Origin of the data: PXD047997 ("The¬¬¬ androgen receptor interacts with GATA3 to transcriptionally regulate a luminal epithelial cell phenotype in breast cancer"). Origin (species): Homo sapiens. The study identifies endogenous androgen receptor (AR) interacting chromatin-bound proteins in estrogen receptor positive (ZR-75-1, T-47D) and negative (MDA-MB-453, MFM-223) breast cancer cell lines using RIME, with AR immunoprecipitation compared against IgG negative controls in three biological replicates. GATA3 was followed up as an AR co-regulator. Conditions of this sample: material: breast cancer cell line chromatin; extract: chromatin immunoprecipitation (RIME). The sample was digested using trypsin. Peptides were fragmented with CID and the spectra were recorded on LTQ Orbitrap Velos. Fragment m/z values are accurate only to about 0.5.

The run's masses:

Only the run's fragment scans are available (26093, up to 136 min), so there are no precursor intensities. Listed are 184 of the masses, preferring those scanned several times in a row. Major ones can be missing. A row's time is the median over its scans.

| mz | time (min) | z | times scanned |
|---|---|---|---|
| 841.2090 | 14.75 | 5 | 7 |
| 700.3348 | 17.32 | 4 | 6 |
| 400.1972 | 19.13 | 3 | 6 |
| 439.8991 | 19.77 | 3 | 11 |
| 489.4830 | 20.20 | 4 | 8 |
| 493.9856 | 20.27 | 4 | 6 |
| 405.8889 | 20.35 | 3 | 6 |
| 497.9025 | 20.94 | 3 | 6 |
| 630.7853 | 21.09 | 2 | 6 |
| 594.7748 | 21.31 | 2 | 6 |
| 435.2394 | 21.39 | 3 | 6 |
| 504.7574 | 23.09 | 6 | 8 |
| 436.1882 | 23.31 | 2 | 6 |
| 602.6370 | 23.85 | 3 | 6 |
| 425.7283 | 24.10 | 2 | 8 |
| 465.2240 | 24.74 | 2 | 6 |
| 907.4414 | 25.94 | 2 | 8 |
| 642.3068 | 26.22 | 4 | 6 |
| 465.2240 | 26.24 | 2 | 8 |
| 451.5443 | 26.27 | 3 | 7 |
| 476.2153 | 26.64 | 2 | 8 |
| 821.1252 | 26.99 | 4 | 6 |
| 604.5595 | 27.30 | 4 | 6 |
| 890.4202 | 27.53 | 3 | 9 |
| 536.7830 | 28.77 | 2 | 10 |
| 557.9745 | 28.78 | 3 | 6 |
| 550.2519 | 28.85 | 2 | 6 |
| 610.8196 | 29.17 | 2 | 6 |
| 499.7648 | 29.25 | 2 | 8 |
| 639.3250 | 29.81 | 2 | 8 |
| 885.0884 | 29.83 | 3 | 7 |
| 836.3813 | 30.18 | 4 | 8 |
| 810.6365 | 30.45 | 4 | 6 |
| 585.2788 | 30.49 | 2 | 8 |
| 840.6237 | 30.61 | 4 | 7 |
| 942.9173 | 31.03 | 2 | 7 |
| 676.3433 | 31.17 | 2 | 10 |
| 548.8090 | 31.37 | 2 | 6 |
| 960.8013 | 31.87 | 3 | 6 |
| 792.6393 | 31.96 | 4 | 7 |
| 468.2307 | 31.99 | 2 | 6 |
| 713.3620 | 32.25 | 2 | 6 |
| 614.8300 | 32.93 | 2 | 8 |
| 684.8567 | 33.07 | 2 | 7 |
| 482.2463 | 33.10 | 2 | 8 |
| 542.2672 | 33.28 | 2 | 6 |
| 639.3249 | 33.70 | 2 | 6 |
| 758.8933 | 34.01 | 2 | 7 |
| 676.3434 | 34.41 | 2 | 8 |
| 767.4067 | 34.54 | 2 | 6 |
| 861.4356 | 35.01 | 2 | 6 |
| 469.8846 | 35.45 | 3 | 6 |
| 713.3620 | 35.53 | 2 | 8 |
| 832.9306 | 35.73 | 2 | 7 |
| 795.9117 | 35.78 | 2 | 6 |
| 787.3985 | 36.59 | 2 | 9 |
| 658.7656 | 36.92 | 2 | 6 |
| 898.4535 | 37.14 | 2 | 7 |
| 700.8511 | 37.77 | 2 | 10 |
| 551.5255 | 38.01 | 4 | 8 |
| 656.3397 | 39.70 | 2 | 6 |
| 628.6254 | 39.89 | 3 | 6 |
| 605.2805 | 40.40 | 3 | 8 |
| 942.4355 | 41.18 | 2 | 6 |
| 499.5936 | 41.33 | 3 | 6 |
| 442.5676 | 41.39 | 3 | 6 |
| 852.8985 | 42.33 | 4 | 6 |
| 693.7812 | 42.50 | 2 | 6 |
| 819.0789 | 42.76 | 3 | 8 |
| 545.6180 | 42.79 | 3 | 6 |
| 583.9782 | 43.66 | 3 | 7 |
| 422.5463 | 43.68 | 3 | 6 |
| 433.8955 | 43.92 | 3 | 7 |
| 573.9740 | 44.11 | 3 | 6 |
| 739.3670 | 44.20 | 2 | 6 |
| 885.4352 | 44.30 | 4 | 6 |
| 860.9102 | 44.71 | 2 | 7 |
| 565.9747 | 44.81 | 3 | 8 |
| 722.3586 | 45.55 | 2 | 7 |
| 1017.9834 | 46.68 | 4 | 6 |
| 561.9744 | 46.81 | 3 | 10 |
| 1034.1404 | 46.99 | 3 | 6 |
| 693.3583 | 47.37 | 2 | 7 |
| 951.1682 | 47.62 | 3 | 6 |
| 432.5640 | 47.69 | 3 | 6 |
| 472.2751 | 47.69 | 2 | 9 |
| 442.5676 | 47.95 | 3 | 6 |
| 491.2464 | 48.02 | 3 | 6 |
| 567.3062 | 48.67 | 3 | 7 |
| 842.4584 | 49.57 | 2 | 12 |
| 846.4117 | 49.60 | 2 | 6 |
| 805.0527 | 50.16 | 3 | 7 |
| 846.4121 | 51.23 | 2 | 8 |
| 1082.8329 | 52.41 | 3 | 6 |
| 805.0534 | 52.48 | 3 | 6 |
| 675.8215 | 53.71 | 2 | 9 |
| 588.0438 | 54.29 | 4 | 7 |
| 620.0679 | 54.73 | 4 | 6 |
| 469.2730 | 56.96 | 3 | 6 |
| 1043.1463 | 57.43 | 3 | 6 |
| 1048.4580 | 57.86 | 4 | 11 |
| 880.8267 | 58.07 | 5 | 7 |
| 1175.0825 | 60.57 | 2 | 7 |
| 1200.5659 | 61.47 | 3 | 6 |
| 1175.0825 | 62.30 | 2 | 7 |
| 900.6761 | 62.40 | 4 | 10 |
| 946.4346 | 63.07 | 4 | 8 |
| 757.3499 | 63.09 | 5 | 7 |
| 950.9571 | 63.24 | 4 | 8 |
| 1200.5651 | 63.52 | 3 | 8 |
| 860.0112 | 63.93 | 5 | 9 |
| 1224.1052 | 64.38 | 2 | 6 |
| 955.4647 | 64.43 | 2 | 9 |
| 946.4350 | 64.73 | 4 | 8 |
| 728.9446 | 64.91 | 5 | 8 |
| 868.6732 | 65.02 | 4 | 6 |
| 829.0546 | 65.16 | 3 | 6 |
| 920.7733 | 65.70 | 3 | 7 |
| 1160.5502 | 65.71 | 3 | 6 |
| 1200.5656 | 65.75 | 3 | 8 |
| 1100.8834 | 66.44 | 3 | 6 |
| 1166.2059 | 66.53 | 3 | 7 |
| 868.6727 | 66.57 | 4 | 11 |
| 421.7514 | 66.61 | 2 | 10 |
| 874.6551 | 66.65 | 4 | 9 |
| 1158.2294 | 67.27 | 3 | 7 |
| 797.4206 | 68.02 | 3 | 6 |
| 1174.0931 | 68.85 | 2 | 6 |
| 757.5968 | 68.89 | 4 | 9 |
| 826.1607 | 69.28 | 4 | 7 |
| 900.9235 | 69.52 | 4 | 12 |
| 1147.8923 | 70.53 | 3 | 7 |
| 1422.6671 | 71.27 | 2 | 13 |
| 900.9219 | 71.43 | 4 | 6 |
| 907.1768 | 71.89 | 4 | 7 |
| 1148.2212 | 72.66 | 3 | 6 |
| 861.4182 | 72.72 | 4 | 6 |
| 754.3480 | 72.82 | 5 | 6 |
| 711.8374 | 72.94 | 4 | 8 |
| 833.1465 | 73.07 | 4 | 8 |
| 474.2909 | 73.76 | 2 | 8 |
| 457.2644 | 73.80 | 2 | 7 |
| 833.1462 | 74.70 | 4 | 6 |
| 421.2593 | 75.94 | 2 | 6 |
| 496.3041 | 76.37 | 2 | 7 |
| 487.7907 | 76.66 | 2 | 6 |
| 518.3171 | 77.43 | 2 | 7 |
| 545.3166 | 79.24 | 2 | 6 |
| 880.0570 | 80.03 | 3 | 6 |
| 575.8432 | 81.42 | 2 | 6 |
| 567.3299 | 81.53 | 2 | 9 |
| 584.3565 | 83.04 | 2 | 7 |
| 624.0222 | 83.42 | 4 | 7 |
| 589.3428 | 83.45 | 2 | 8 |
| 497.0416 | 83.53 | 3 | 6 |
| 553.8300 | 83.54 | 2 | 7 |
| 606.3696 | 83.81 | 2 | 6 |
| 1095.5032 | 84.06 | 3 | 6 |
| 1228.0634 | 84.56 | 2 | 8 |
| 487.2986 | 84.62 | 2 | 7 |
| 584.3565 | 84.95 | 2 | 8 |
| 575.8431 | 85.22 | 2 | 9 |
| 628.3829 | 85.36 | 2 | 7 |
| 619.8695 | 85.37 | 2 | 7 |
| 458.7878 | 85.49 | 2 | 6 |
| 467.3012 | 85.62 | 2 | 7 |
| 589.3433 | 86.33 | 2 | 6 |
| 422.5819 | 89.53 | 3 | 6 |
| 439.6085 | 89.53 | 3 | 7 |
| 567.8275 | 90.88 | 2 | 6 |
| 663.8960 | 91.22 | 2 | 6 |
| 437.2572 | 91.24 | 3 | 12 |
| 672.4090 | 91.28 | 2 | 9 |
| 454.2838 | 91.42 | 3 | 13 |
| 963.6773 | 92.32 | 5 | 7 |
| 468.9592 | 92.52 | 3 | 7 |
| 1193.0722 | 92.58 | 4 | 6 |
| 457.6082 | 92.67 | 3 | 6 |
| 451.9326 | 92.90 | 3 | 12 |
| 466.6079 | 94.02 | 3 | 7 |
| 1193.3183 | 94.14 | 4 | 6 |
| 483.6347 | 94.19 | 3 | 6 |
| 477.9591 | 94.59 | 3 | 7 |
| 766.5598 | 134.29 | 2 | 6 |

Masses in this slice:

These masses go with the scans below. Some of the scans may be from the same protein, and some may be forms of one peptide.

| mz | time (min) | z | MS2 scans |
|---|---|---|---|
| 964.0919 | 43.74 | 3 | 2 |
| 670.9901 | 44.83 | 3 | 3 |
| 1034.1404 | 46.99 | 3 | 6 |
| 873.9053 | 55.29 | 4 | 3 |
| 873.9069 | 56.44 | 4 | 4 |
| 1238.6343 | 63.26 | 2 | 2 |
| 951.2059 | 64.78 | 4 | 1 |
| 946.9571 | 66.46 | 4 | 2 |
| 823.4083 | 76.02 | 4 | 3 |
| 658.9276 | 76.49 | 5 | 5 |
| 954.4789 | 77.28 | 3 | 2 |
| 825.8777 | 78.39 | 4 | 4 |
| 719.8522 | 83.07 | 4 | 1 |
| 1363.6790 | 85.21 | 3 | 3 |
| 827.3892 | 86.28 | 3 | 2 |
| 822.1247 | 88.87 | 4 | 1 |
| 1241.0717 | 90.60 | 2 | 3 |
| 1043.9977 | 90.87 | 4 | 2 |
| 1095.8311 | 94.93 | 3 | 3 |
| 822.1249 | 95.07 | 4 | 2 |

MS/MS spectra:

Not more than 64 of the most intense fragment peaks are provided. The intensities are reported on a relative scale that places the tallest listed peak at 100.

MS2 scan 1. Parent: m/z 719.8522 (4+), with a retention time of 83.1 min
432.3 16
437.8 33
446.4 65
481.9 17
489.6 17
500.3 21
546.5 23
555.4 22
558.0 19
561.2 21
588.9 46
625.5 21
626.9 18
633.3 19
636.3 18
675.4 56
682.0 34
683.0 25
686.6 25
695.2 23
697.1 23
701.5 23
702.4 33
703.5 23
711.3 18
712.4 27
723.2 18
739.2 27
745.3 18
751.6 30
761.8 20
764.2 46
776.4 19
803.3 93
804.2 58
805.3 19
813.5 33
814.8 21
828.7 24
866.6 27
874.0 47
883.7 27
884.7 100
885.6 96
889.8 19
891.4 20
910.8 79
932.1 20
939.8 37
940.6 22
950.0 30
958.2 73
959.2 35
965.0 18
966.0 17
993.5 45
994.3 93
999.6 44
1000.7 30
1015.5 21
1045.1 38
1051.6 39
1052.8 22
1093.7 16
Candidate: FN(deam)KEQQN(deam)AFYEILHLPNLNEEQR
Reliability: 40%
Could also be: FNKEQ(deam)QN(deam)AFYEILHLPNLNEEQR (20%); FNKEQQ(deam)N(deam)AFYEILHLPNLNEEQR (15%); FN(deam)KEQ(deam)QNAFYEILHLPNLNEEQR (5%); none of these (20%)
The fragments leave the site open.
Marked peaks (best match): 432.3 -> y3 | 446.4 -> b7²⁺ | 481.9 -> b8²⁺ | 555.4 -> b9²⁺ | 561.2 -> y4 | 625.5 -> y10²⁺ | 675.4 -> y5 | 682.0 -> y11²⁺ | 701.5 -> b11²⁺ | 776.4 -> b6 | 803.3 -> y13²⁺ | 884.7 -> y14²⁺ | 891.4 -> b7 | 910.8 -> y22³⁺ | 939.8 -> b15²⁺ | 958.2 -> y15²⁺ | 993.5 -> y16²⁺ | 999.6 -> y8 | 1000.7 -> y8 M+1 | 1045.1 -> b17²⁺

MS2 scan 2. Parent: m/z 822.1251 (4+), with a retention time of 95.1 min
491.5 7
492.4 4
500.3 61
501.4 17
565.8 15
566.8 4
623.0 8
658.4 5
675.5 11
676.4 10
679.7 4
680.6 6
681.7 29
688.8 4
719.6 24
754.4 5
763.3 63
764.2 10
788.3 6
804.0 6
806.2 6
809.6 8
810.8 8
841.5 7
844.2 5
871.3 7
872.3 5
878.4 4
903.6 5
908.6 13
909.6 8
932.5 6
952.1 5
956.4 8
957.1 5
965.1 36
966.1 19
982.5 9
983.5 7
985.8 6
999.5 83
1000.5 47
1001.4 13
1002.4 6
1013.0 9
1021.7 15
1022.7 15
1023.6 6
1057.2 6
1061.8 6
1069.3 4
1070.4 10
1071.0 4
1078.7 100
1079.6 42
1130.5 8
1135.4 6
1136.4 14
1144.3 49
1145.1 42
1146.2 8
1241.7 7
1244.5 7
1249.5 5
Candidate: ADNNFNKEQQ(deam)N(deam)AFYEILNMPNLNEEQR
Reliability: 10%
Could also be: ADN(deam)NFN(deam)KEQQNAFYEILNMPNLNEEQR (10%); ADN(deam)N(deam)FNKEQQNAFYEILNMPNLNEEQR (10%); ADNN(deam)FN(deam)KEQQNAFYEILNMPNLNEEQR (10%); none of these (60%)
The fragments leave the site open.
Marked peaks (best match): 500.3 -> y8²⁺ | 565.8 -> y9²⁺ | 623.0 -> y10²⁺ | 675.5 -> y5 | 844.2 -> b14²⁺ | 908.6 -> b15²⁺ | 965.1 -> b16²⁺ | 999.5 -> y8 | 1000.5 -> y8 M+1 | 1021.7 -> b17²⁺ | 1061.8 -> b9 | 1078.7 -> b18²⁺ | 1130.5 -> y9 | 1144.3 -> b19²⁺ | 1241.7 -> y20²⁺ | 1244.5 -> y10

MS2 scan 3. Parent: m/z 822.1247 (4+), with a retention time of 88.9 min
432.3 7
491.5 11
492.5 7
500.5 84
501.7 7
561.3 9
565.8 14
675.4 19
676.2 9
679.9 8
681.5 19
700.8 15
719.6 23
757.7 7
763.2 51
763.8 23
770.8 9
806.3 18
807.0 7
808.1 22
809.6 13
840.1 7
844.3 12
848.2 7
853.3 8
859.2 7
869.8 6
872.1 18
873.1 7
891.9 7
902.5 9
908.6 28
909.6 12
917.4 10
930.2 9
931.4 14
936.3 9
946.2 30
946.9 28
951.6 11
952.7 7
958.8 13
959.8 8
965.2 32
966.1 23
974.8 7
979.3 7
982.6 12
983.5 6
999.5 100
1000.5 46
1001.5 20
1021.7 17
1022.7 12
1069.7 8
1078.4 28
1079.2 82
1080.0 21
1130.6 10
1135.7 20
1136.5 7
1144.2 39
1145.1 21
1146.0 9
Candidate: ADN(deam)NFN(deam)KEQQNAFYEILNMPNLNEEQR
Reliability: 15%
Could also be: ADNN(deam)FN(deam)KEQQNAFYEILNMPNLNEEQR (15%); ADN(deam)N(deam)FNKEQQNAFYEILNMPNLNEEQR (15%); ADNNFNKEQQ(deam)N(deam)AFYEILNMPNLNEEQR (5%); none of these (50%)
The fragments leave the site open.
Marked peaks (best match): 432.3 -> y3 | 500.5 -> y8²⁺ | 561.3 -> y4 | 565.8 -> y9²⁺ | 675.4 -> y5 | 676.2 -> y5 M+1 | 806.3 -> b7 | 844.3 -> b14²⁺ | 902.5 -> y7 | 908.6 -> b15²⁺ or y22³⁺ | 917.4 -> b8-H2O | 965.2 -> b16²⁺ | 999.5 -> y8 | 1000.5 -> y8 M+1 | 1021.7 -> b17²⁺ | 1078.4 -> b18²⁺ | 1130.6 -> y9 | 1144.2 -> b19²⁺

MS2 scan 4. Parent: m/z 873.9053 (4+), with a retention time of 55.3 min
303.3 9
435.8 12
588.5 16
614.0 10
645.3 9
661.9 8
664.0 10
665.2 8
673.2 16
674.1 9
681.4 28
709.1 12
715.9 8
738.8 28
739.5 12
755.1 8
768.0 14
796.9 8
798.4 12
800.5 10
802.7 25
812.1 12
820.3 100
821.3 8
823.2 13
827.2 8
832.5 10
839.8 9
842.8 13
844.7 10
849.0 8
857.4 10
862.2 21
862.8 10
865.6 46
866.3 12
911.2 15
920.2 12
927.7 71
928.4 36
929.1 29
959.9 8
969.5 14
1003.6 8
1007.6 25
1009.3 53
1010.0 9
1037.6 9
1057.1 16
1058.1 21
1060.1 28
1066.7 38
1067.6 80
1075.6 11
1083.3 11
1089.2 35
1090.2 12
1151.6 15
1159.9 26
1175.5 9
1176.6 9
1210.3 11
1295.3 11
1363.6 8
Candidate: LNVFKNDQDTWDYTNPNLSGQGDPGSNPN(deam)KR
Reliability: 45%
Could also be: LNVFKNDQDTWDYTNPNLSGQGDPGSN(deam)PNKR (25%); LNVFKNDQDTWDYTN(deam)PNLSGQGDPGSNPNKR (10%); none of these (20%)
The fragments leave the site open.
Marked peaks (best match): 303.3 -> y2 | 435.8 -> y8²⁺ | 588.5 -> b10²⁺ | 673.2 -> y19³⁺ | 681.4 -> b11²⁺ | 738.8 -> b12²⁺ | 820.3 -> y16²⁺ or b13²⁺ | 927.7 -> y18²⁺ | 1009.3 -> y19²⁺ | 1066.7 -> y20²⁺ | 1089.2 -> y29³⁺ | 1159.9 -> y21²⁺ | 1175.5 -> b10 | 1210.3 -> y22²⁺

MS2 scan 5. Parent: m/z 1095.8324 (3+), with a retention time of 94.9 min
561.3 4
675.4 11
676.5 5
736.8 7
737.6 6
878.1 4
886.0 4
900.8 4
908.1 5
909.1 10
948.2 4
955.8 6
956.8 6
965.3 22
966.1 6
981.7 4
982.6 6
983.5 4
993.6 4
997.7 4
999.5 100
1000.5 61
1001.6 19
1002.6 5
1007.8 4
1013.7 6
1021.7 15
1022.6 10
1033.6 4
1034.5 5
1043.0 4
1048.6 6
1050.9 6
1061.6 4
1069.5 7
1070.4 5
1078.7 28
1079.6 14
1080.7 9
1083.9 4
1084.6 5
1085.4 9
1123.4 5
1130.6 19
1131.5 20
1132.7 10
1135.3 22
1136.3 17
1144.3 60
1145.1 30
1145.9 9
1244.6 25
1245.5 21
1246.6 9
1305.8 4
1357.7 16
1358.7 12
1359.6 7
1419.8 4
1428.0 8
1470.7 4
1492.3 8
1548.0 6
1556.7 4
Candidate: ADNNFNKEQQ(deam)N(deam)AFYEILNMPNLNEEQR
Reliability: 30%
Could also be: ADNNFNKEQ(deam)QN(deam)AFYEILNMPNLNEEQR (10%); ADN(deam)NFNKEQQN(deam)AFYEILNMPNLNEEQR (10%); ADNN(deam)FNKEQQN(deam)AFYEILNMPNLNEEQR (10%); none of these (40%)
The fragments leave the site open.
Marked peaks (best match): 561.3 -> y4 | 675.4 -> y5 | 676.5 -> y5 M+1 | 965.3 -> b16²⁺ | 999.5 -> y8 | 1000.5 -> y8 M+1 | 1021.7 -> b17²⁺ | 1048.6 -> y17²⁺ | 1061.6 -> b9 | 1069.5 -> b18-H2O²⁺ | 1078.7 -> b18²⁺ | 1130.6 -> y9 | 1144.3 -> b19²⁺ | 1244.6 -> y10 | 1245.5 -> y10 M+1 | 1305.8 -> y21²⁺ | 1357.7 -> y11 | 1358.7 -> y11 M+1 | 1470.7 -> y12 | 1492.3 -> b25²⁺

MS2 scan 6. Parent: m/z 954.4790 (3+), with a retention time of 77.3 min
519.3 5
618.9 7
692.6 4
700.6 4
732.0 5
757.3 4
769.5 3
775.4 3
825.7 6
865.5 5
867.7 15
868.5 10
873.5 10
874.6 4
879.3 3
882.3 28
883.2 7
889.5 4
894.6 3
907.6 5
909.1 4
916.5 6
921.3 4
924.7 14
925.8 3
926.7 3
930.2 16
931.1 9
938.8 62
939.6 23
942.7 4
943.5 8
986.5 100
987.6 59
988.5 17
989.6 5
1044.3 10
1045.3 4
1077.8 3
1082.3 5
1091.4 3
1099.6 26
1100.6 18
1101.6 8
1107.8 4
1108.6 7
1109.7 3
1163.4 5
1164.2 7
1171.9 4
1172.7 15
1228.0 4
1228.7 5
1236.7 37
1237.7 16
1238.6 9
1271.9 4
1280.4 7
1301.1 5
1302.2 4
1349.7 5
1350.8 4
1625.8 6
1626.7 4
Candidate: FNKEQQNAFYEILHLPNLTEEQR
Reliability: 99%
Marked peaks: 519.3 -> b4 | 618.9 -> y10²⁺ | 700.6 -> b11²⁺ | 732.0 -> y12²⁺ | 867.7 -> y21³⁺ | 882.3 -> b14²⁺ | 938.8 -> b15²⁺ | 986.5 -> y8 | 987.6 -> y8 M+1 | 1044.3 -> y17²⁺ or b17²⁺ | 1099.6 -> y9 | 1236.7 -> y10 or y20²⁺ | 1280.4 -> b21²⁺ | 1349.7 -> y11 | 1350.8 -> y11 M+1 | 1625.8 -> b13 | 1626.7 -> b13 M+1

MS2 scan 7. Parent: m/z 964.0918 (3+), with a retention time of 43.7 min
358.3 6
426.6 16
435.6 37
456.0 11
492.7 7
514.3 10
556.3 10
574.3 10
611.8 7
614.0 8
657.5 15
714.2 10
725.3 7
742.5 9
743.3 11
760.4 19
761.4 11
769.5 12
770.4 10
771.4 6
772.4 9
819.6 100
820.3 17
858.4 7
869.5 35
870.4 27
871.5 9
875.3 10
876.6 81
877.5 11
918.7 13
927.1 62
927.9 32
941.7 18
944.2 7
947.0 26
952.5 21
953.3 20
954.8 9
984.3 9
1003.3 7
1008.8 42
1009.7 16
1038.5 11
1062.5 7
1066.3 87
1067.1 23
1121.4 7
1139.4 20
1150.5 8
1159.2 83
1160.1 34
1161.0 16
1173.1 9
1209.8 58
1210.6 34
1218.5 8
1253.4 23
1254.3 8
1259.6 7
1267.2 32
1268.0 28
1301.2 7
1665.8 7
Candidate: NDQDTWDYTNPNLSGQGDPGSNPNKR
Reliability: 99%
Marked peaks: 435.6 -> y8²⁺ | 456.0 -> b4-NH3 | 492.7 -> y9²⁺ | 514.3 -> y4 | 556.3 -> b5-H2O | 574.3 -> b5 | 614.0 -> y12²⁺ | 657.5 -> y13²⁺ | 714.2 -> y14²⁺ | 743.3 -> b6-NH3 | 760.4 -> b6 | 761.4 -> b6 M+1 | 772.4 -> y7 | 819.6 -> y16²⁺ | 858.4 -> b7-NH3 | 869.5 -> y8 | 875.3 -> b7 | 876.6 -> y17²⁺ | 927.1 -> y18²⁺ | 984.3 -> y9 | 1008.8 -> y19²⁺ | 1038.5 -> b8 | 1066.3 -> y20²⁺ | 1121.4 -> b9-H2O | 1139.4 -> b9 | 1159.2 -> y21²⁺ | 1209.8 -> y22²⁺ | 1253.4 -> b10 | 1254.3 -> b10 M+1 | 1267.2 -> y23²⁺

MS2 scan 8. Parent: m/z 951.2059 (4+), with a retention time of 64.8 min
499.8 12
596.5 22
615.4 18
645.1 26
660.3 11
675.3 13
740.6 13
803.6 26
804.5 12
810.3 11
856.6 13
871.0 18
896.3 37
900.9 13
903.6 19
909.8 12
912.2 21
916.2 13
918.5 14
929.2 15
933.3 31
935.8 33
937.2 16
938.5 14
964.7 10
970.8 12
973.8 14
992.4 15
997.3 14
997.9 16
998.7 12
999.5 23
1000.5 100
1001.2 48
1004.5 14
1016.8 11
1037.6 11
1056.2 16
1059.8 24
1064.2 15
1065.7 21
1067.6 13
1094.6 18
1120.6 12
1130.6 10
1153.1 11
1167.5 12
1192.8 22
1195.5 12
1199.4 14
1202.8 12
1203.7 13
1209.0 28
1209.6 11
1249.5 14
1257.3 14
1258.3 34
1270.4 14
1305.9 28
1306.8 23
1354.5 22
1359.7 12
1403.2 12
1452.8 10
Candidate: YGPQYGHPPPPPPPPEYGPHADSPVLM(ox)VYGLDQSK at M+1
Reliability: 65%
Could also be: none of these (35%)
Marked peaks: 596.5 -> b11²⁺ | 645.1 -> b12²⁺ | 803.6 -> b7 | 804.5 -> b7 M+1 | 935.8 -> y26³⁺ | 937.2 -> y17²⁺ | 1000.5 -> y28³⁺ | 1094.6 -> b10 | 1209.0 -> y22²⁺ | 1257.3 -> y23²⁺ | 1258.3 -> b24-H2O²⁺ | 1305.9 -> y24²⁺ | 1354.5 -> y25²⁺ | 1452.8 -> y13

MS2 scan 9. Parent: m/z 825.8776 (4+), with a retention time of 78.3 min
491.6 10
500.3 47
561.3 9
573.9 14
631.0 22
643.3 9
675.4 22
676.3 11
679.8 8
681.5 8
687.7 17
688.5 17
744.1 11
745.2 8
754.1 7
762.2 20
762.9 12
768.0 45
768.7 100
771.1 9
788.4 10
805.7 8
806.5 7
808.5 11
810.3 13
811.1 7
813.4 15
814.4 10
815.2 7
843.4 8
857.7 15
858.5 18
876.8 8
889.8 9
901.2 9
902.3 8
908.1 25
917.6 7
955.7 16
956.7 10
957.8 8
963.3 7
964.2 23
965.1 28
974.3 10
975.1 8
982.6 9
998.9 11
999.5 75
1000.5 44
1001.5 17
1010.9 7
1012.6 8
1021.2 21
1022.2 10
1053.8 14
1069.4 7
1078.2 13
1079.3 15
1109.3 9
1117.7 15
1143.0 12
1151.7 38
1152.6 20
Candidate: ADNNFNKEQQN(deam)AFYEILNM(ox)PNLNEEQR
Reliability: 30%
Could also be: ADNNFNKEQQ(deam)NAFYEILNM(ox)PNLNEEQR (15%); ADNNFNKEQ(deam)QNAFYEILNM(ox)PNLNEEQR (15%); ADN(deam)NFNKEQQNAFYEILNM(ox)PNLNEEQR (10%); none of these (30%)
The fragments leave the site open.
Marked peaks (best match): 500.3 -> y8²⁺ | 561.3 -> y4 | 631.0 -> y10²⁺ | 675.4 -> y5 | 744.1 -> y12²⁺ | 788.4 -> y6 | 808.5 -> y13²⁺ | 843.4 -> b14²⁺ | 908.1 -> b15²⁺ | 963.3 -> y15²⁺ | 999.5 -> y8 | 1000.5 -> y8 M+1 | 1021.2 -> b17²⁺ | 1078.2 -> b18²⁺ | 1151.7 -> b19²⁺

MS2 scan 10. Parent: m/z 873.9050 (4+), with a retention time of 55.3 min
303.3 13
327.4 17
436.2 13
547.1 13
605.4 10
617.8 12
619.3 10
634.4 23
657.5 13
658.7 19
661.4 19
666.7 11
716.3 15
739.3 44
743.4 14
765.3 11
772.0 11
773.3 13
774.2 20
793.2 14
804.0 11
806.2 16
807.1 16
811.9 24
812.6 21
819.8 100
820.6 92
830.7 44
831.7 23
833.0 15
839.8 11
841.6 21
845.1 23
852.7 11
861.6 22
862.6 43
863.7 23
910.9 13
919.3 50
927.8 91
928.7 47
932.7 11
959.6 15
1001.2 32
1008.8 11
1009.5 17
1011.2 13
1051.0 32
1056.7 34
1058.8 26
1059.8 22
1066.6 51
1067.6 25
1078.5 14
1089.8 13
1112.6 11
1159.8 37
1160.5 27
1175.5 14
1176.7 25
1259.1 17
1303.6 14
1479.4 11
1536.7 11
Candidate: LNVFKNDQDTWDYTNPNLSGQGDPGSNPN(deam)KR
Reliability: 65%
Could also be: LNVFKNDQDTWDYTNPNLSGQGDPGSN(deam)PNKR (20%); none of these (15%)
The fragments leave the site open.
Marked peaks (best match): 303.3 -> y2 | 327.4 -> b3 | 547.1 -> y16³⁺ | 716.3 -> y6 or b6 | 739.3 -> b12²⁺ | 773.3 -> y7 | 819.8 -> y16²⁺ | 927.8 -> b15²⁺ or y18²⁺ | 959.6 -> b8 | 1009.5 -> y19²⁺ | 1066.6 -> y20²⁺ | 1159.8 -> y21²⁺ | 1175.5 -> b10

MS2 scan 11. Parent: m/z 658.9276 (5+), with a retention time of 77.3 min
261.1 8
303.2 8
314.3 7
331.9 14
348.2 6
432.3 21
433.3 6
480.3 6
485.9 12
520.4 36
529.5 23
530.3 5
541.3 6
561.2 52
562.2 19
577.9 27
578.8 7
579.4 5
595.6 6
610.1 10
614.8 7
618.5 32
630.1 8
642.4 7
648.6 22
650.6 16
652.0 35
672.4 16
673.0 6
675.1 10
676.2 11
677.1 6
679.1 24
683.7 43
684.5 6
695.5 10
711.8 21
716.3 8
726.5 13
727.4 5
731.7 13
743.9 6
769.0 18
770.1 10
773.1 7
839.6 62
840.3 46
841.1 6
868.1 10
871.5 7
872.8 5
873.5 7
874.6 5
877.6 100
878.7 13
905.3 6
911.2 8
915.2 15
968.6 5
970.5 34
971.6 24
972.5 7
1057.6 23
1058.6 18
Candidate: ADNKFNKEQQN(deam)AFYEILHLPNLTEEQR
Reliability: 30%
Could also be: ADN(deam)KFNKEQQNAFYEILHLPNLTEEQR (15%); ADNKFN(deam)KEQQNAFYEILHLPNLTEEQR (15%); ADNKFNKEQQ(deam)NAFYEILHLPNLTEEQR (15%); none of these (25%)
The fragments leave the site open.
Marked peaks (best match): 303.2 -> y2 | 331.9 -> y5²⁺ | 432.3 -> y3 | 433.3 -> y3 M+1 | 561.2 -> y4 | 562.2 -> y4 M+1 | 672.4 -> b6-H2O | 695.5 -> b12²⁺ | 769.0 -> b13²⁺ | 839.6 -> b21³⁺ | 868.1 -> y21³⁺ | 877.6 -> b22³⁺ or y14²⁺ | 915.2 -> b15²⁺ | 968.6 -> y8-H2O | 1057.6 -> b9-H2O | 1058.6 -> b9-H2O M+1

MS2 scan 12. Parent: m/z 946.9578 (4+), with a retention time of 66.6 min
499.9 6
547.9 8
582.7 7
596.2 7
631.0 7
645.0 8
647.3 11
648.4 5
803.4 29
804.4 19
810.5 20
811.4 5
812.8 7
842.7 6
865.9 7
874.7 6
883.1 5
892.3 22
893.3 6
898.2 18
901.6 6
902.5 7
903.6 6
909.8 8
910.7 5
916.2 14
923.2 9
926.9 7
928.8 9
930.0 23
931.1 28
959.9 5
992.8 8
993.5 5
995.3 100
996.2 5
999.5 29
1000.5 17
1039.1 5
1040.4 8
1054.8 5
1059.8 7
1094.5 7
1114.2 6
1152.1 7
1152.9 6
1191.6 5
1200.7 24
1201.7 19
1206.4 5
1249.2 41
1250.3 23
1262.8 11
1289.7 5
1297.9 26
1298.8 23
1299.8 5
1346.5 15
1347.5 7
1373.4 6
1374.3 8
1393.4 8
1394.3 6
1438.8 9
Candidate: YGPQYGHPPPPPPPPEYGPHADSPVLMVYGLDQSK
Reliability: 99%
Marked peaks: 547.9 -> b10²⁺ | 645.0 -> b12²⁺ | 647.3 -> y6 | 803.4 -> b7 | 804.4 -> b7 M+1 | 810.5 -> y7 | 811.4 -> y7 M+1 | 898.2 -> y25³⁺ | 909.8 -> y8 | 910.7 -> y8 M+1 | 916.2 -> b26³⁺ | 992.8 -> b28³⁺ | 995.3 -> y28³⁺ | 1039.1 -> y19²⁺ | 1040.4 -> y9 | 1094.5 -> b10 | 1152.1 -> y21²⁺ | 1191.6 -> b11 | 1200.7 -> y22²⁺ | 1249.2 -> y23²⁺ | 1297.9 -> y24²⁺ | 1346.5 -> y25²⁺ | 1373.4 -> b26²⁺ | 1438.8 -> b27²⁺

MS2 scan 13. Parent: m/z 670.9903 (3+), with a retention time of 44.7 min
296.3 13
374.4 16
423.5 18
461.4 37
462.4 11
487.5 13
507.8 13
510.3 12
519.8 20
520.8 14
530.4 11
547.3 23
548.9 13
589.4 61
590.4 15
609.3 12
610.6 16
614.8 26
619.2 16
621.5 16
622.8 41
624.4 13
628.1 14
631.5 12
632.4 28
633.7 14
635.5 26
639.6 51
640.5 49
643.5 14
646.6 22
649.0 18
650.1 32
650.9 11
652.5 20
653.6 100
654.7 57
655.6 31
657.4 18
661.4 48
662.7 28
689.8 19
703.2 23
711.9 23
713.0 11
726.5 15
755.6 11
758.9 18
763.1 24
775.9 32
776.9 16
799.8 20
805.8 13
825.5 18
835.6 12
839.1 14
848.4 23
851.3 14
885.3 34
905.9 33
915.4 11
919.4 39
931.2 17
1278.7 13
Candidate: KN(deam)GVQAM(ox)VEFDSVQSAQR
Reliability: 60%
Could also be: KNGVQAM(ox)VEFDSVQ(deam)SAQR (15%); KNGVQ(deam)AM(ox)VEFDSVQSAQR (5%); none of these (20%)
The fragments leave the site open.
Marked peaks (best match): 374.4 -> y3 | 423.5 -> b8²⁺ | 461.4 -> y4 | 462.4 -> y4 M+1 | 510.3 -> b5-H2O or y9-H2O²⁺ | 589.4 -> y5 | 590.4 -> y5 M+1 | 619.2 -> b11²⁺ | 633.7 -> y11²⁺ | 653.6 -> b12-H2O²⁺ | 662.7 -> b12²⁺ | 711.9 -> b13²⁺ | 775.9 -> b14²⁺

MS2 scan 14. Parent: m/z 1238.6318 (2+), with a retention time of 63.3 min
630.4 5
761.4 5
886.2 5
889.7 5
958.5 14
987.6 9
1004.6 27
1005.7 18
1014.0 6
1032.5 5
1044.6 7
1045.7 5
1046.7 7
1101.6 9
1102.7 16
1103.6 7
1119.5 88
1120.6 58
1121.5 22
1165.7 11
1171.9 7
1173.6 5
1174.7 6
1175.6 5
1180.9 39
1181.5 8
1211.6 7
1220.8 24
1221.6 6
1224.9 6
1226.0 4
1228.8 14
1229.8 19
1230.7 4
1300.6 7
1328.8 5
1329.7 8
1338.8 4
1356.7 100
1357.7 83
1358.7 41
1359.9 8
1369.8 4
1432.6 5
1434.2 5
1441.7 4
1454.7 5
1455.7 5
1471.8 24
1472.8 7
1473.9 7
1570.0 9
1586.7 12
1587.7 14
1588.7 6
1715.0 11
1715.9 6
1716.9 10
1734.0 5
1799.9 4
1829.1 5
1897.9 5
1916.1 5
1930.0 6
Candidate: N(deam)GFIQSLKDDPSQ(deam)SANLLAEAKK
Reliability: 80%
Could also be: NGFIQ(deam)SLKDDPSQ(deam)SANLLAEAKK (15%); N(deam)GFIQSLKDDPSQSAN(deam)LLAEAKK (5%)
The fragments leave the site open.
Marked peaks (best match): 630.4 -> b6-H2O | 761.4 -> b7 | 958.5 -> y18²⁺ | 987.6 -> b9-NH3 | 1004.6 -> b9 | 1005.7 -> b9 M+1 | 1044.6 -> y10 | 1045.7 -> y10 M+1 | 1101.6 -> b10-H2O | 1102.7 -> b10-NH3 | 1103.6 -> b10-NH3 M+1 | 1119.5 -> b10 | 1120.6 -> b10 M+1 | 1165.7 -> b22²⁺ | 1173.6 -> y11 | 1180.9 -> y22²⁺ | 1229.8 -> precursor-H2O²⁺ | 1357.7 -> y13 | 1358.7 -> y13 M+1 | 1432.6 -> b13 | 1454.7 -> y14-H2O | 1455.7 -> y14-NH3 | 1587.7 -> y15 | 1588.7 -> y15 M+1 | 1799.9 -> b17-H2O | 1829.1 -> y17 | 1897.9 -> y18-H2O | 1916.1 -> y18

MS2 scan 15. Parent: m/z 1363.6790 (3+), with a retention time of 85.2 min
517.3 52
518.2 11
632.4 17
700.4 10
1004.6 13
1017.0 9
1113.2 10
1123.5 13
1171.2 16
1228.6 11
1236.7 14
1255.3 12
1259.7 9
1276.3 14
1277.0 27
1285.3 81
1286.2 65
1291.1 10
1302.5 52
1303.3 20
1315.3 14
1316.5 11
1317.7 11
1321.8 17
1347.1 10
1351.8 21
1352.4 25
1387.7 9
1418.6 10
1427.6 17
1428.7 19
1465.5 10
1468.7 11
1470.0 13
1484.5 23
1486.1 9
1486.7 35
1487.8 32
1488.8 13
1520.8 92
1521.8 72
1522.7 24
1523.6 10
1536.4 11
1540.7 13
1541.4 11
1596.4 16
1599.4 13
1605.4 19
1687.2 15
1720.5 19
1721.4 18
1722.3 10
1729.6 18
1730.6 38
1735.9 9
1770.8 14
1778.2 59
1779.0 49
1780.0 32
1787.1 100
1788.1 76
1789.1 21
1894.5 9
Candidate: EQQNAFYEILHLPNLTEEQRN(deam)GFIQSLKDDPSVSK
Reliability: 50%
Could also be: none of these (50%)
Marked peaks: 517.3 -> y5 | 518.2 -> y5 M+1 | 632.4 -> y6 | 700.4 -> b6-H2O | 1123.5 -> b9 | 1236.7 -> b10 | 1276.3 -> b21-H2O²⁺ | 1285.3 -> b21²⁺ | 1302.5 -> y23²⁺ | 1427.6 -> y25²⁺ | 1468.7 -> b12-H2O | 1486.7 -> b12 | 1487.8 -> b12 M+1 | 1520.8 -> y14 | 1521.8 -> y14 M+1 | 1540.7 -> y27²⁺ | 1720.5 -> b29-H2O²⁺ | 1729.6 -> b29²⁺ | 1778.2 -> b30-H2O²⁺ | 1787.1 -> b30²⁺

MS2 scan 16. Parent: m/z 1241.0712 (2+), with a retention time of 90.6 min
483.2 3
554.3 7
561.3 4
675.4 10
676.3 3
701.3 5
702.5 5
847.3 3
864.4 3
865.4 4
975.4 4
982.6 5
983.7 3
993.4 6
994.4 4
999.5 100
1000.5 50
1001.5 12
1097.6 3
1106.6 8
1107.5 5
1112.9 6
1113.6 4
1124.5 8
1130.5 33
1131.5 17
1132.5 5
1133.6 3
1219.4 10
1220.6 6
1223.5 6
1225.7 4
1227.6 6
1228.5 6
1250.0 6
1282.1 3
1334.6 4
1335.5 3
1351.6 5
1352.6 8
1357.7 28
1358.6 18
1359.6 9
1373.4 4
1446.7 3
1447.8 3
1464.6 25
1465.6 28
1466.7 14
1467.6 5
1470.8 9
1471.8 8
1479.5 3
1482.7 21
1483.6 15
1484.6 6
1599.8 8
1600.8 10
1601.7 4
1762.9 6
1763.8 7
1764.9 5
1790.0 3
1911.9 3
Candidate: EQQN(deam)AFYEILNMPNLNEEQR
Reliability: 55%
Could also be: EQQ(deam)NAFYEILNMPNLNEEQR (20%); EQ(deam)QNAFYEILNMPNLNEEQR (15%)
The fragments leave the site open.
Marked peaks (best match): 483.2 -> b4-H2O | 554.3 -> b5-H2O | 561.3 -> y4 | 675.4 -> y5 | 676.3 -> y5 M+1 | 701.3 -> b6-H2O | 864.4 -> b7-H2O | 865.4 -> b7-NH3 | 993.4 -> b8-H2O | 999.5 -> y8 | 1000.5 -> y8 M+1 | 1106.6 -> b9-H2O | 1113.6 -> y9-NH3 | 1124.5 -> b9 | 1130.5 -> y9 | 1131.5 -> y9 M+1 | 1227.6 -> y10-NH3 | 1334.6 -> b11-NH3 | 1335.5 -> b11-NH3 M+1 | 1351.6 -> b11 | 1357.7 -> y11 | 1358.6 -> y11 M+1 | 1464.6 -> b12-H2O | 1465.6 -> b12-NH3 | 1466.7 -> b12-NH3 M+1 | 1470.8 -> y12 | 1471.8 -> y12 M+1 | 1482.7 -> b12 | 1483.6 -> b12 M+1 | 1599.8 -> y13 | 1762.9 -> y14 | 1763.8 -> y14 M+1

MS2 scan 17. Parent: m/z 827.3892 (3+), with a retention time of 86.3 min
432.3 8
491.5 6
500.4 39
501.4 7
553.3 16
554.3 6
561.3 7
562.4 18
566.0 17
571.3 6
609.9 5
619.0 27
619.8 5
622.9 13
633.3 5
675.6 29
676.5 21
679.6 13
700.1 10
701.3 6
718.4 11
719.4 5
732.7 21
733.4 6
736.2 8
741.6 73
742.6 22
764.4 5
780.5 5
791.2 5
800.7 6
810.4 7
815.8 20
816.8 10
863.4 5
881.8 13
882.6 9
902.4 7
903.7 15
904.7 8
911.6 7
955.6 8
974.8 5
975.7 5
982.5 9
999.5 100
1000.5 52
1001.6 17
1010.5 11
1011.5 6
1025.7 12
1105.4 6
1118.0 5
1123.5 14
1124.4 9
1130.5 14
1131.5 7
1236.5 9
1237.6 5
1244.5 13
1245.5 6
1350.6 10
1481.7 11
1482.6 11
Candidate: EQQNAFYEILNMPNLNEEQR
Reliability: 99%
Marked peaks: 432.3 -> y3 | 500.4 -> b4 or y8²⁺ | 553.3 -> b5-H2O | 561.3 -> y4 | 562.4 -> b9²⁺ | 566.0 -> y9²⁺ | 571.3 -> b5 | 609.9 -> b10-H2O²⁺ | 619.0 -> b10²⁺ | 622.9 -> y10²⁺ | 675.6 -> y5 or b11²⁺ | 679.6 -> y11²⁺ | 718.4 -> b6 | 719.4 -> b6 M+1 | 736.2 -> y12²⁺ | 741.6 -> b12²⁺ | 800.7 -> y13²⁺ | 863.4 -> b7-H2O | 902.4 -> y7 | 903.7 -> b15²⁺ | 955.6 -> y15²⁺ | 999.5 -> y8 | 1000.5 -> y8 M+1 | 1010.5 -> b8 | 1011.5 -> b8 M+1 | 1123.5 -> b9 | 1124.4 -> b9 M+1 | 1130.5 -> y9 | 1131.5 -> y9 M+1 | 1236.5 -> b10 | 1237.6 -> b10 M+1 | 1244.5 -> y10 | 1245.5 -> y10 M+1 | 1350.6 -> b11 | 1481.7 -> b12 | 1482.6 -> b12 M+1

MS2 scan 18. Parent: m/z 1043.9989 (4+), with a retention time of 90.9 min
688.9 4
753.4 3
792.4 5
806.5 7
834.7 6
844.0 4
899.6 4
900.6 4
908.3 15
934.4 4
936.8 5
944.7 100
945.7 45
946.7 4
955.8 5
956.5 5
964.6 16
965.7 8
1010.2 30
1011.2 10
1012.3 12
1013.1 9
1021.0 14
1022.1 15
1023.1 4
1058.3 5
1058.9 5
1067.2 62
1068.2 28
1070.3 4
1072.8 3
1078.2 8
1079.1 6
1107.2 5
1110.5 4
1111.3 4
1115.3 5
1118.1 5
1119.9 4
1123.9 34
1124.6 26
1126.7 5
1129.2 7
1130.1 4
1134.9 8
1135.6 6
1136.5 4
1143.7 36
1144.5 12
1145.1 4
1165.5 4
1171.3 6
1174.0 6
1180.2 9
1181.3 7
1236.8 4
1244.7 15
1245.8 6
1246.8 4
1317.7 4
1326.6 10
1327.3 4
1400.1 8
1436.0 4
Candidate: ADN(deam)NFNKEQQNAFYEILNMPNLNEEQRN(deam)GFIQSLK
Reliability: 15%
Could also be: ADNN(deam)FNKEQQNAFYEILNMPNLNEEQRN(deam)GFIQSLK (15%); ADNNFN(deam)KEQQNAFYEILNMPNLNEEQRN(deam)GFIQSLK (15%); ADNNFNKEQQN(deam)AFYEILNMPNLNEEQRN(deam)GFIQSLK (5%); none of these (50%)
The fragments leave the site open.
Marked peaks (best match): 792.4 -> y7 | 908.3 -> b15²⁺ | 934.4 -> b8 | 944.7 -> y16²⁺ | 964.6 -> b16²⁺ | 1010.2 -> y17²⁺ | 1021.0 -> b17²⁺ | 1067.2 -> y18²⁺ | 1078.2 -> b18²⁺ | 1123.9 -> y19²⁺ or y28³⁺ | 1143.7 -> b19²⁺ | 1180.2 -> y20²⁺ | 1244.7 -> y21²⁺ | 1326.6 -> y22²⁺ | 1400.1 -> y23²⁺

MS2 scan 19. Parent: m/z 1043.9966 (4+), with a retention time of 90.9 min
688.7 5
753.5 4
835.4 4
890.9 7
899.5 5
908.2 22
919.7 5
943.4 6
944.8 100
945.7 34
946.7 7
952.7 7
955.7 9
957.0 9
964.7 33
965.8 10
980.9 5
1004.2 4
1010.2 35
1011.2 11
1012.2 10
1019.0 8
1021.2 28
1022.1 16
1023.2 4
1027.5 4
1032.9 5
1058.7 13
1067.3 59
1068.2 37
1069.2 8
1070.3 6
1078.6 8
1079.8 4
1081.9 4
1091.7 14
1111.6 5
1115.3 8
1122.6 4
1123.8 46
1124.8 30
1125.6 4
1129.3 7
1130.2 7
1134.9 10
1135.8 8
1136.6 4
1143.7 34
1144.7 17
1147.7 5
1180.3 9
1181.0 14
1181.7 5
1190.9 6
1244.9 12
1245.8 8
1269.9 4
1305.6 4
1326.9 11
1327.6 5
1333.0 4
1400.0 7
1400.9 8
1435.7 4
Candidate: ADNN(deam)FNKEQQNAFYEILNMPNLNEEQRN(deam)GFIQSLK
Reliability: 10%
Could also be: ADN(deam)NFNKEQQNAFYEILNMPNLNEEQRN(deam)GFIQSLK (10%); ADNNFN(deam)KEQQNAFYEILNMPNLNEEQRN(deam)GFIQSLK (10%); ADNNFNKEQQN(deam)AFYEILNMPNLNEEQRN(deam)GFIQSLK (10%); none of these (60%)
The fragments leave the site open.
Marked peaks (best match): 908.2 -> b15²⁺ | 944.8 -> y16²⁺ | 964.7 -> b16²⁺ | 1010.2 -> y17²⁺ | 1021.2 -> b17²⁺ | 1067.3 -> y18²⁺ | 1123.8 -> y19²⁺ or y28³⁺ | 1134.9 -> b19-H2O²⁺ or b19-NH3²⁺ | 1143.7 -> b19²⁺ | 1180.3 -> y20²⁺ | 1244.9 -> y21²⁺ | 1400.0 -> y23²⁺

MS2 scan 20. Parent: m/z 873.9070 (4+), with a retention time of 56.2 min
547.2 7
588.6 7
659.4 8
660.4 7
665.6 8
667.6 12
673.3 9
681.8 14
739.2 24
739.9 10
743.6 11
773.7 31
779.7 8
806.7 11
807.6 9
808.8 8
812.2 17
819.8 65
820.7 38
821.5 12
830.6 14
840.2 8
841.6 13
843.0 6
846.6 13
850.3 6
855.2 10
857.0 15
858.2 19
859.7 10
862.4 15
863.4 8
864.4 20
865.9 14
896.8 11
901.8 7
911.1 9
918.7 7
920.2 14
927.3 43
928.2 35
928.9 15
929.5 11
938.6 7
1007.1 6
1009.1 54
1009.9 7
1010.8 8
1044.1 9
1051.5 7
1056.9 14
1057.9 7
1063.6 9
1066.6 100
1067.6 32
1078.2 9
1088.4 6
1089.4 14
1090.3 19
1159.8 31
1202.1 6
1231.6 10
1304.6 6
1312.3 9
Candidate: LNVFKNDQDTWDYTNPNLSGQGDPGSN(deam)PNKR
Reliability: 20%
Could also be: LNVFKNDQDTWDYTNPNLSGQGDPGSNPN(deam)KR (15%); LNVFKNDQDTWDYTNPN(deam)LSGQGDPGSNPNKR (15%); LNVFKNDQDTWDYTN(deam)PNLSGQGDPGSNPNKR (15%); none of these (35%)
The fragments leave the site open.
Marked peaks (best match): 547.2 -> y16³⁺ | 673.3 -> y19³⁺ | 773.7 -> y21³⁺ or y7 | 819.8 -> y16²⁺ | 927.3 -> y18²⁺ | 1009.1 -> y19²⁺ | 1066.6 -> y20²⁺ | 1090.3 -> b18²⁺ | 1159.8 -> y21²⁺ | 1312.3 -> b23²⁺

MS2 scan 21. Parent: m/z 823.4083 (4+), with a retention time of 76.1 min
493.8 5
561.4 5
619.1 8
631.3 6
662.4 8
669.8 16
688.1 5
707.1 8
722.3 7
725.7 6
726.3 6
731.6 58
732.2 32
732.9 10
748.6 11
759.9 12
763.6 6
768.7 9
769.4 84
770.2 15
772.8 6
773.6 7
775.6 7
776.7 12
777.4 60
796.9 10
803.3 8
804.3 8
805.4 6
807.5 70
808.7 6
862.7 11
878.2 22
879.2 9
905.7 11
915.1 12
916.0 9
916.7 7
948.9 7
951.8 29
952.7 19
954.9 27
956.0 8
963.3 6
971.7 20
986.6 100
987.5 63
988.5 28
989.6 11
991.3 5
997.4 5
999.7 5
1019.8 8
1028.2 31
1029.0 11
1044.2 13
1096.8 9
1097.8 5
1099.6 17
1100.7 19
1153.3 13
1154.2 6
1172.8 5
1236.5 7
Candidate: ADNKFNKEQQN(deam)AFYEILHLPNLTEEQR
Reliability: 25%
Could also be: ADN(deam)KFNKEQQNAFYEILHLPNLTEEQR (20%); ADNKFN(deam)KEQQNAFYEILHLPNLTEEQR (20%); ADNKFNKEQQ(deam)NAFYEILHLPNLTEEQR (15%); none of these (20%)
The fragments leave the site open.
Marked peaks (best match): 493.8 -> y8²⁺ | 561.4 -> y4 | 619.1 -> y10²⁺ | 662.4 -> y5 | 731.6 -> b18³⁺ | 732.2 -> y12²⁺ | 759.9 -> b13-H2O²⁺ | 768.7 -> b13²⁺ | 775.6 -> y6 | 796.9 -> y13²⁺ | 878.2 -> y14²⁺ | 915.1 -> b15²⁺ | 951.8 -> y15²⁺ | 954.9 -> y23³⁺ | 971.7 -> b16²⁺ | 986.6 -> y8 | 987.5 -> y8 M+1 | 1028.2 -> b17²⁺ | 1096.8 -> b18²⁺ | 1099.6 -> y9 | 1153.3 -> b19²⁺ | 1172.8 -> y19²⁺ | 1236.5 -> y10

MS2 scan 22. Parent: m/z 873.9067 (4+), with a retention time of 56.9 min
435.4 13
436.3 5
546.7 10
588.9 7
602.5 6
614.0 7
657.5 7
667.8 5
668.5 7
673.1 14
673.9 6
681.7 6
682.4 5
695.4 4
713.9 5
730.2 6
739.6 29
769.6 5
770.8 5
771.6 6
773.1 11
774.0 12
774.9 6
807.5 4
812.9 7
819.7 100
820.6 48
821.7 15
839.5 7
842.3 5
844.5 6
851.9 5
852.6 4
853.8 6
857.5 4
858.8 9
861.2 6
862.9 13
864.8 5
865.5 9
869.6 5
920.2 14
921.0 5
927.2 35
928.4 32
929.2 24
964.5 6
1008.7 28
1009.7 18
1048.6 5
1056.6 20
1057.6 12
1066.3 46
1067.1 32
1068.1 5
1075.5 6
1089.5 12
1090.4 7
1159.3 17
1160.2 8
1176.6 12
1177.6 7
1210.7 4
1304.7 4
Candidate: LNVFKN(deam)DQDTWDYTNPNLSGQGDPGSNPNKR
Reliability: 40%
Could also be: LNVFKNDQ(deam)DTWDYTNPNLSGQGDPGSNPNKR (25%); LN(deam)VFKNDQDTWDYTNPNLSGQGDPGSNPNKR (25%); none of these (10%)
The fragments leave the site open.
Marked peaks (best match): 435.4 -> y8²⁺ | 546.7 -> y16³⁺ | 602.5 -> b5 | 673.1 -> y19³⁺ or b11-H2O²⁺ | 739.6 -> b12²⁺ | 773.1 -> y21³⁺ | 819.7 -> y16²⁺ | 927.2 -> y18²⁺ | 1008.7 -> y19²⁺ | 1066.3 -> y20²⁺ | 1075.5 -> b9 | 1089.5 -> y29³⁺ | 1159.3 -> y21²⁺ | 1176.6 -> b10 | 1177.6 -> b10 M+1

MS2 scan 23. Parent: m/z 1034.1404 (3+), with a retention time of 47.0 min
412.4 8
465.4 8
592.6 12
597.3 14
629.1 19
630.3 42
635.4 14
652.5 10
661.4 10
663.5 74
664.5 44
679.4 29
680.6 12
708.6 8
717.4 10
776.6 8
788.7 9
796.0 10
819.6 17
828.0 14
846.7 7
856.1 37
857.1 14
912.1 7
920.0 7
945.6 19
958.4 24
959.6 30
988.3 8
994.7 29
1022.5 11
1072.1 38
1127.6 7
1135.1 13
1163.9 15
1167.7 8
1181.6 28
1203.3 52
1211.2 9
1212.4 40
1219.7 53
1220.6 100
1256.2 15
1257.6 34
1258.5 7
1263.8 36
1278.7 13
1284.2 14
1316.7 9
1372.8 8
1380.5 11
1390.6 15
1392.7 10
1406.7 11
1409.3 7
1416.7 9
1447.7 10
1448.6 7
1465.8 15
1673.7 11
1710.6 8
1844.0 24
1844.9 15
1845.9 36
Candidate: GLP(ox)GPPGAP(ox)GPQGFQGPP(ox)GEP(ox)GEP(ox)GASGPMGP(ox)R
Reliability: 20%
Could also be: GLP(ox)GPPGAP(ox)GPQGFQGP(ox)PGEP(ox)GEP(ox)GASGPM(ox)GPR (5%); none of these (75%)
The fragments leave the site open.
Marked peaks (best match): 630.3 -> y6 | 635.4 -> a8 | 663.5 -> b8 | 717.4 -> y7 | 776.6 -> b9 | 856.1 -> y18²⁺ | 920.0 -> y19²⁺ | 958.4 -> y10 | 1072.1 -> b23²⁺ | 1127.6 -> y12-NH3 | 1219.7 -> y25²⁺ | 1257.6 -> y13 | 1258.5 -> y13 M+1 | 1372.8 -> b15-H2O | 1380.5 -> y29²⁺ | 1390.6 -> b15 | 1409.3 -> y30²⁺ | 1447.7 -> b16 | 1448.6 -> b16 M+1 | 1465.8 -> y31²⁺ | 1710.6 -> y18 | 1844.0 -> b20 | 1844.9 -> b20 M+1

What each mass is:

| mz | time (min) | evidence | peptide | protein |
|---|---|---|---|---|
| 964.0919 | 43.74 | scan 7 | NDQDTWDYTNPNLSGQGDPGSNPNKR | HNRNPL |
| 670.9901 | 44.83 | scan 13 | KN(deam)GVQAM(ox)VEFDSVQSAQR (site uncertain) | HNRNPL |
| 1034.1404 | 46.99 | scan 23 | GLP(ox)GPPGAP(ox)GPQGFQGPP(ox)GEP(ox)GEP(ox)GASGPMGP(ox)R (only a guess) | COL1A1, if the peptide is right |
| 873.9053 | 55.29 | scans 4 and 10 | LNVFKNDQDTWDYTNPNLSGQGDPGSNPN(deam)KR (site uncertain) | HNRNPL |
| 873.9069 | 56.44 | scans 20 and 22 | LNVFKN(deam)DQDTWDYTNPNLSGQGDPGSNPNKR (site uncertain) | HNRNPL |
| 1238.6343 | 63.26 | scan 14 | N(deam)GFIQSLKDDPSQ(deam)SANLLAEAKK (site uncertain) | spa of Staphylococcus aureus, a contaminant |
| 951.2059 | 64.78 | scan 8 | YGPQYGHPPPPPPPPEYGPHADSPVLM(ox)VYGLDQSK at M+1 (uncertain) | HNRNPL, if the peptide is right |
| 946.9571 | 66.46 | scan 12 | YGPQYGHPPPPPPPPEYGPHADSPVLMVYGLDQSK | HNRNPL |
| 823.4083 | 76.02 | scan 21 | ADNKFNKEQQN(deam)AFYEILHLPNLTEEQR (only a guess) | spa of Staphylococcus aureus, a contaminant, if the peptide is right |
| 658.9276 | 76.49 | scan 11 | ADNKFNKEQQN(deam)AFYEILHLPNLTEEQR (only a guess) | spa of Staphylococcus aureus, a contaminant, if the peptide is right |
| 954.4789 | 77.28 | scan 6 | FNKEQQNAFYEILHLPNLTEEQR | spa of Staphylococcus aureus, a contaminant |
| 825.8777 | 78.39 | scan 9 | ADNNFNKEQQN(deam)AFYEILNM(ox)PNLNEEQR (only a guess) | spa of Staphylococcus aureus, a contaminant, if the peptide is right |
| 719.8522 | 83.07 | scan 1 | FN(deam)KEQQN(deam)AFYEILHLPNLNEEQR (site uncertain) | spa of Staphylococcus aureus, a contaminant |
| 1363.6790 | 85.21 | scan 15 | EQQNAFYEILHLPNLTEEQRN(deam)GFIQSLKDDPSVSK (uncertain) | spa of Staphylococcus aureus, a contaminant, if the peptide is right |
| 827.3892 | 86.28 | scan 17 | EQQNAFYEILNMPNLNEEQR | spa of Staphylococcus aureus, a contaminant |
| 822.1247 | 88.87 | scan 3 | ADN(deam)NFN(deam)KEQQNAFYEILNMPNLNEEQR (only a guess) | spa of Staphylococcus aureus, a contaminant, if the peptide is right |
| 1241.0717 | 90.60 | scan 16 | EQQN(deam)AFYEILNMPNLNEEQR (site uncertain) | spa of Staphylococcus aureus, a contaminant |
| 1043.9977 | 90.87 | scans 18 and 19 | ADN(deam)NFNKEQQNAFYEILNMPNLNEEQRN(deam)GFIQSLK (only a guess) | spa of Staphylococcus aureus, a contaminant, if the peptide is right |
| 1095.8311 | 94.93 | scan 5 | ADNNFNKEQQ(deam)N(deam)AFYEILNMPNLNEEQR (only a guess) | spa of Staphylococcus aureus, a contaminant, if the peptide is right |
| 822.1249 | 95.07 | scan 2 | ADNNFNKEQQ(deam)N(deam)AFYEILNMPNLNEEQR (only a guess) | spa of Staphylococcus aureus, a contaminant, if the peptide is right |

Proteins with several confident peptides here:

- Scans 1, 6, 14, 16 and 17: 4 peptides of Immunoglobulin G-binding protein A (spa, P38507, Staphylococcus aureus), a common contaminant. These scans cover residues 161-203, 216-238 and 274-296 of its 508 residues. Scans 2, 3, 5, 9, 11, 15, 18, 19 and 21 may belong here too.
- Scans 7, 10, 12, 13 and 22: 4 peptides of Heterogeneous nuclear ribonucleoprotein L (HNRNPL, P14866). These scans cover residues 229-246, 273-303 and 359-393 of its 589 residues. Scans 4, 8 and 20 may belong here too.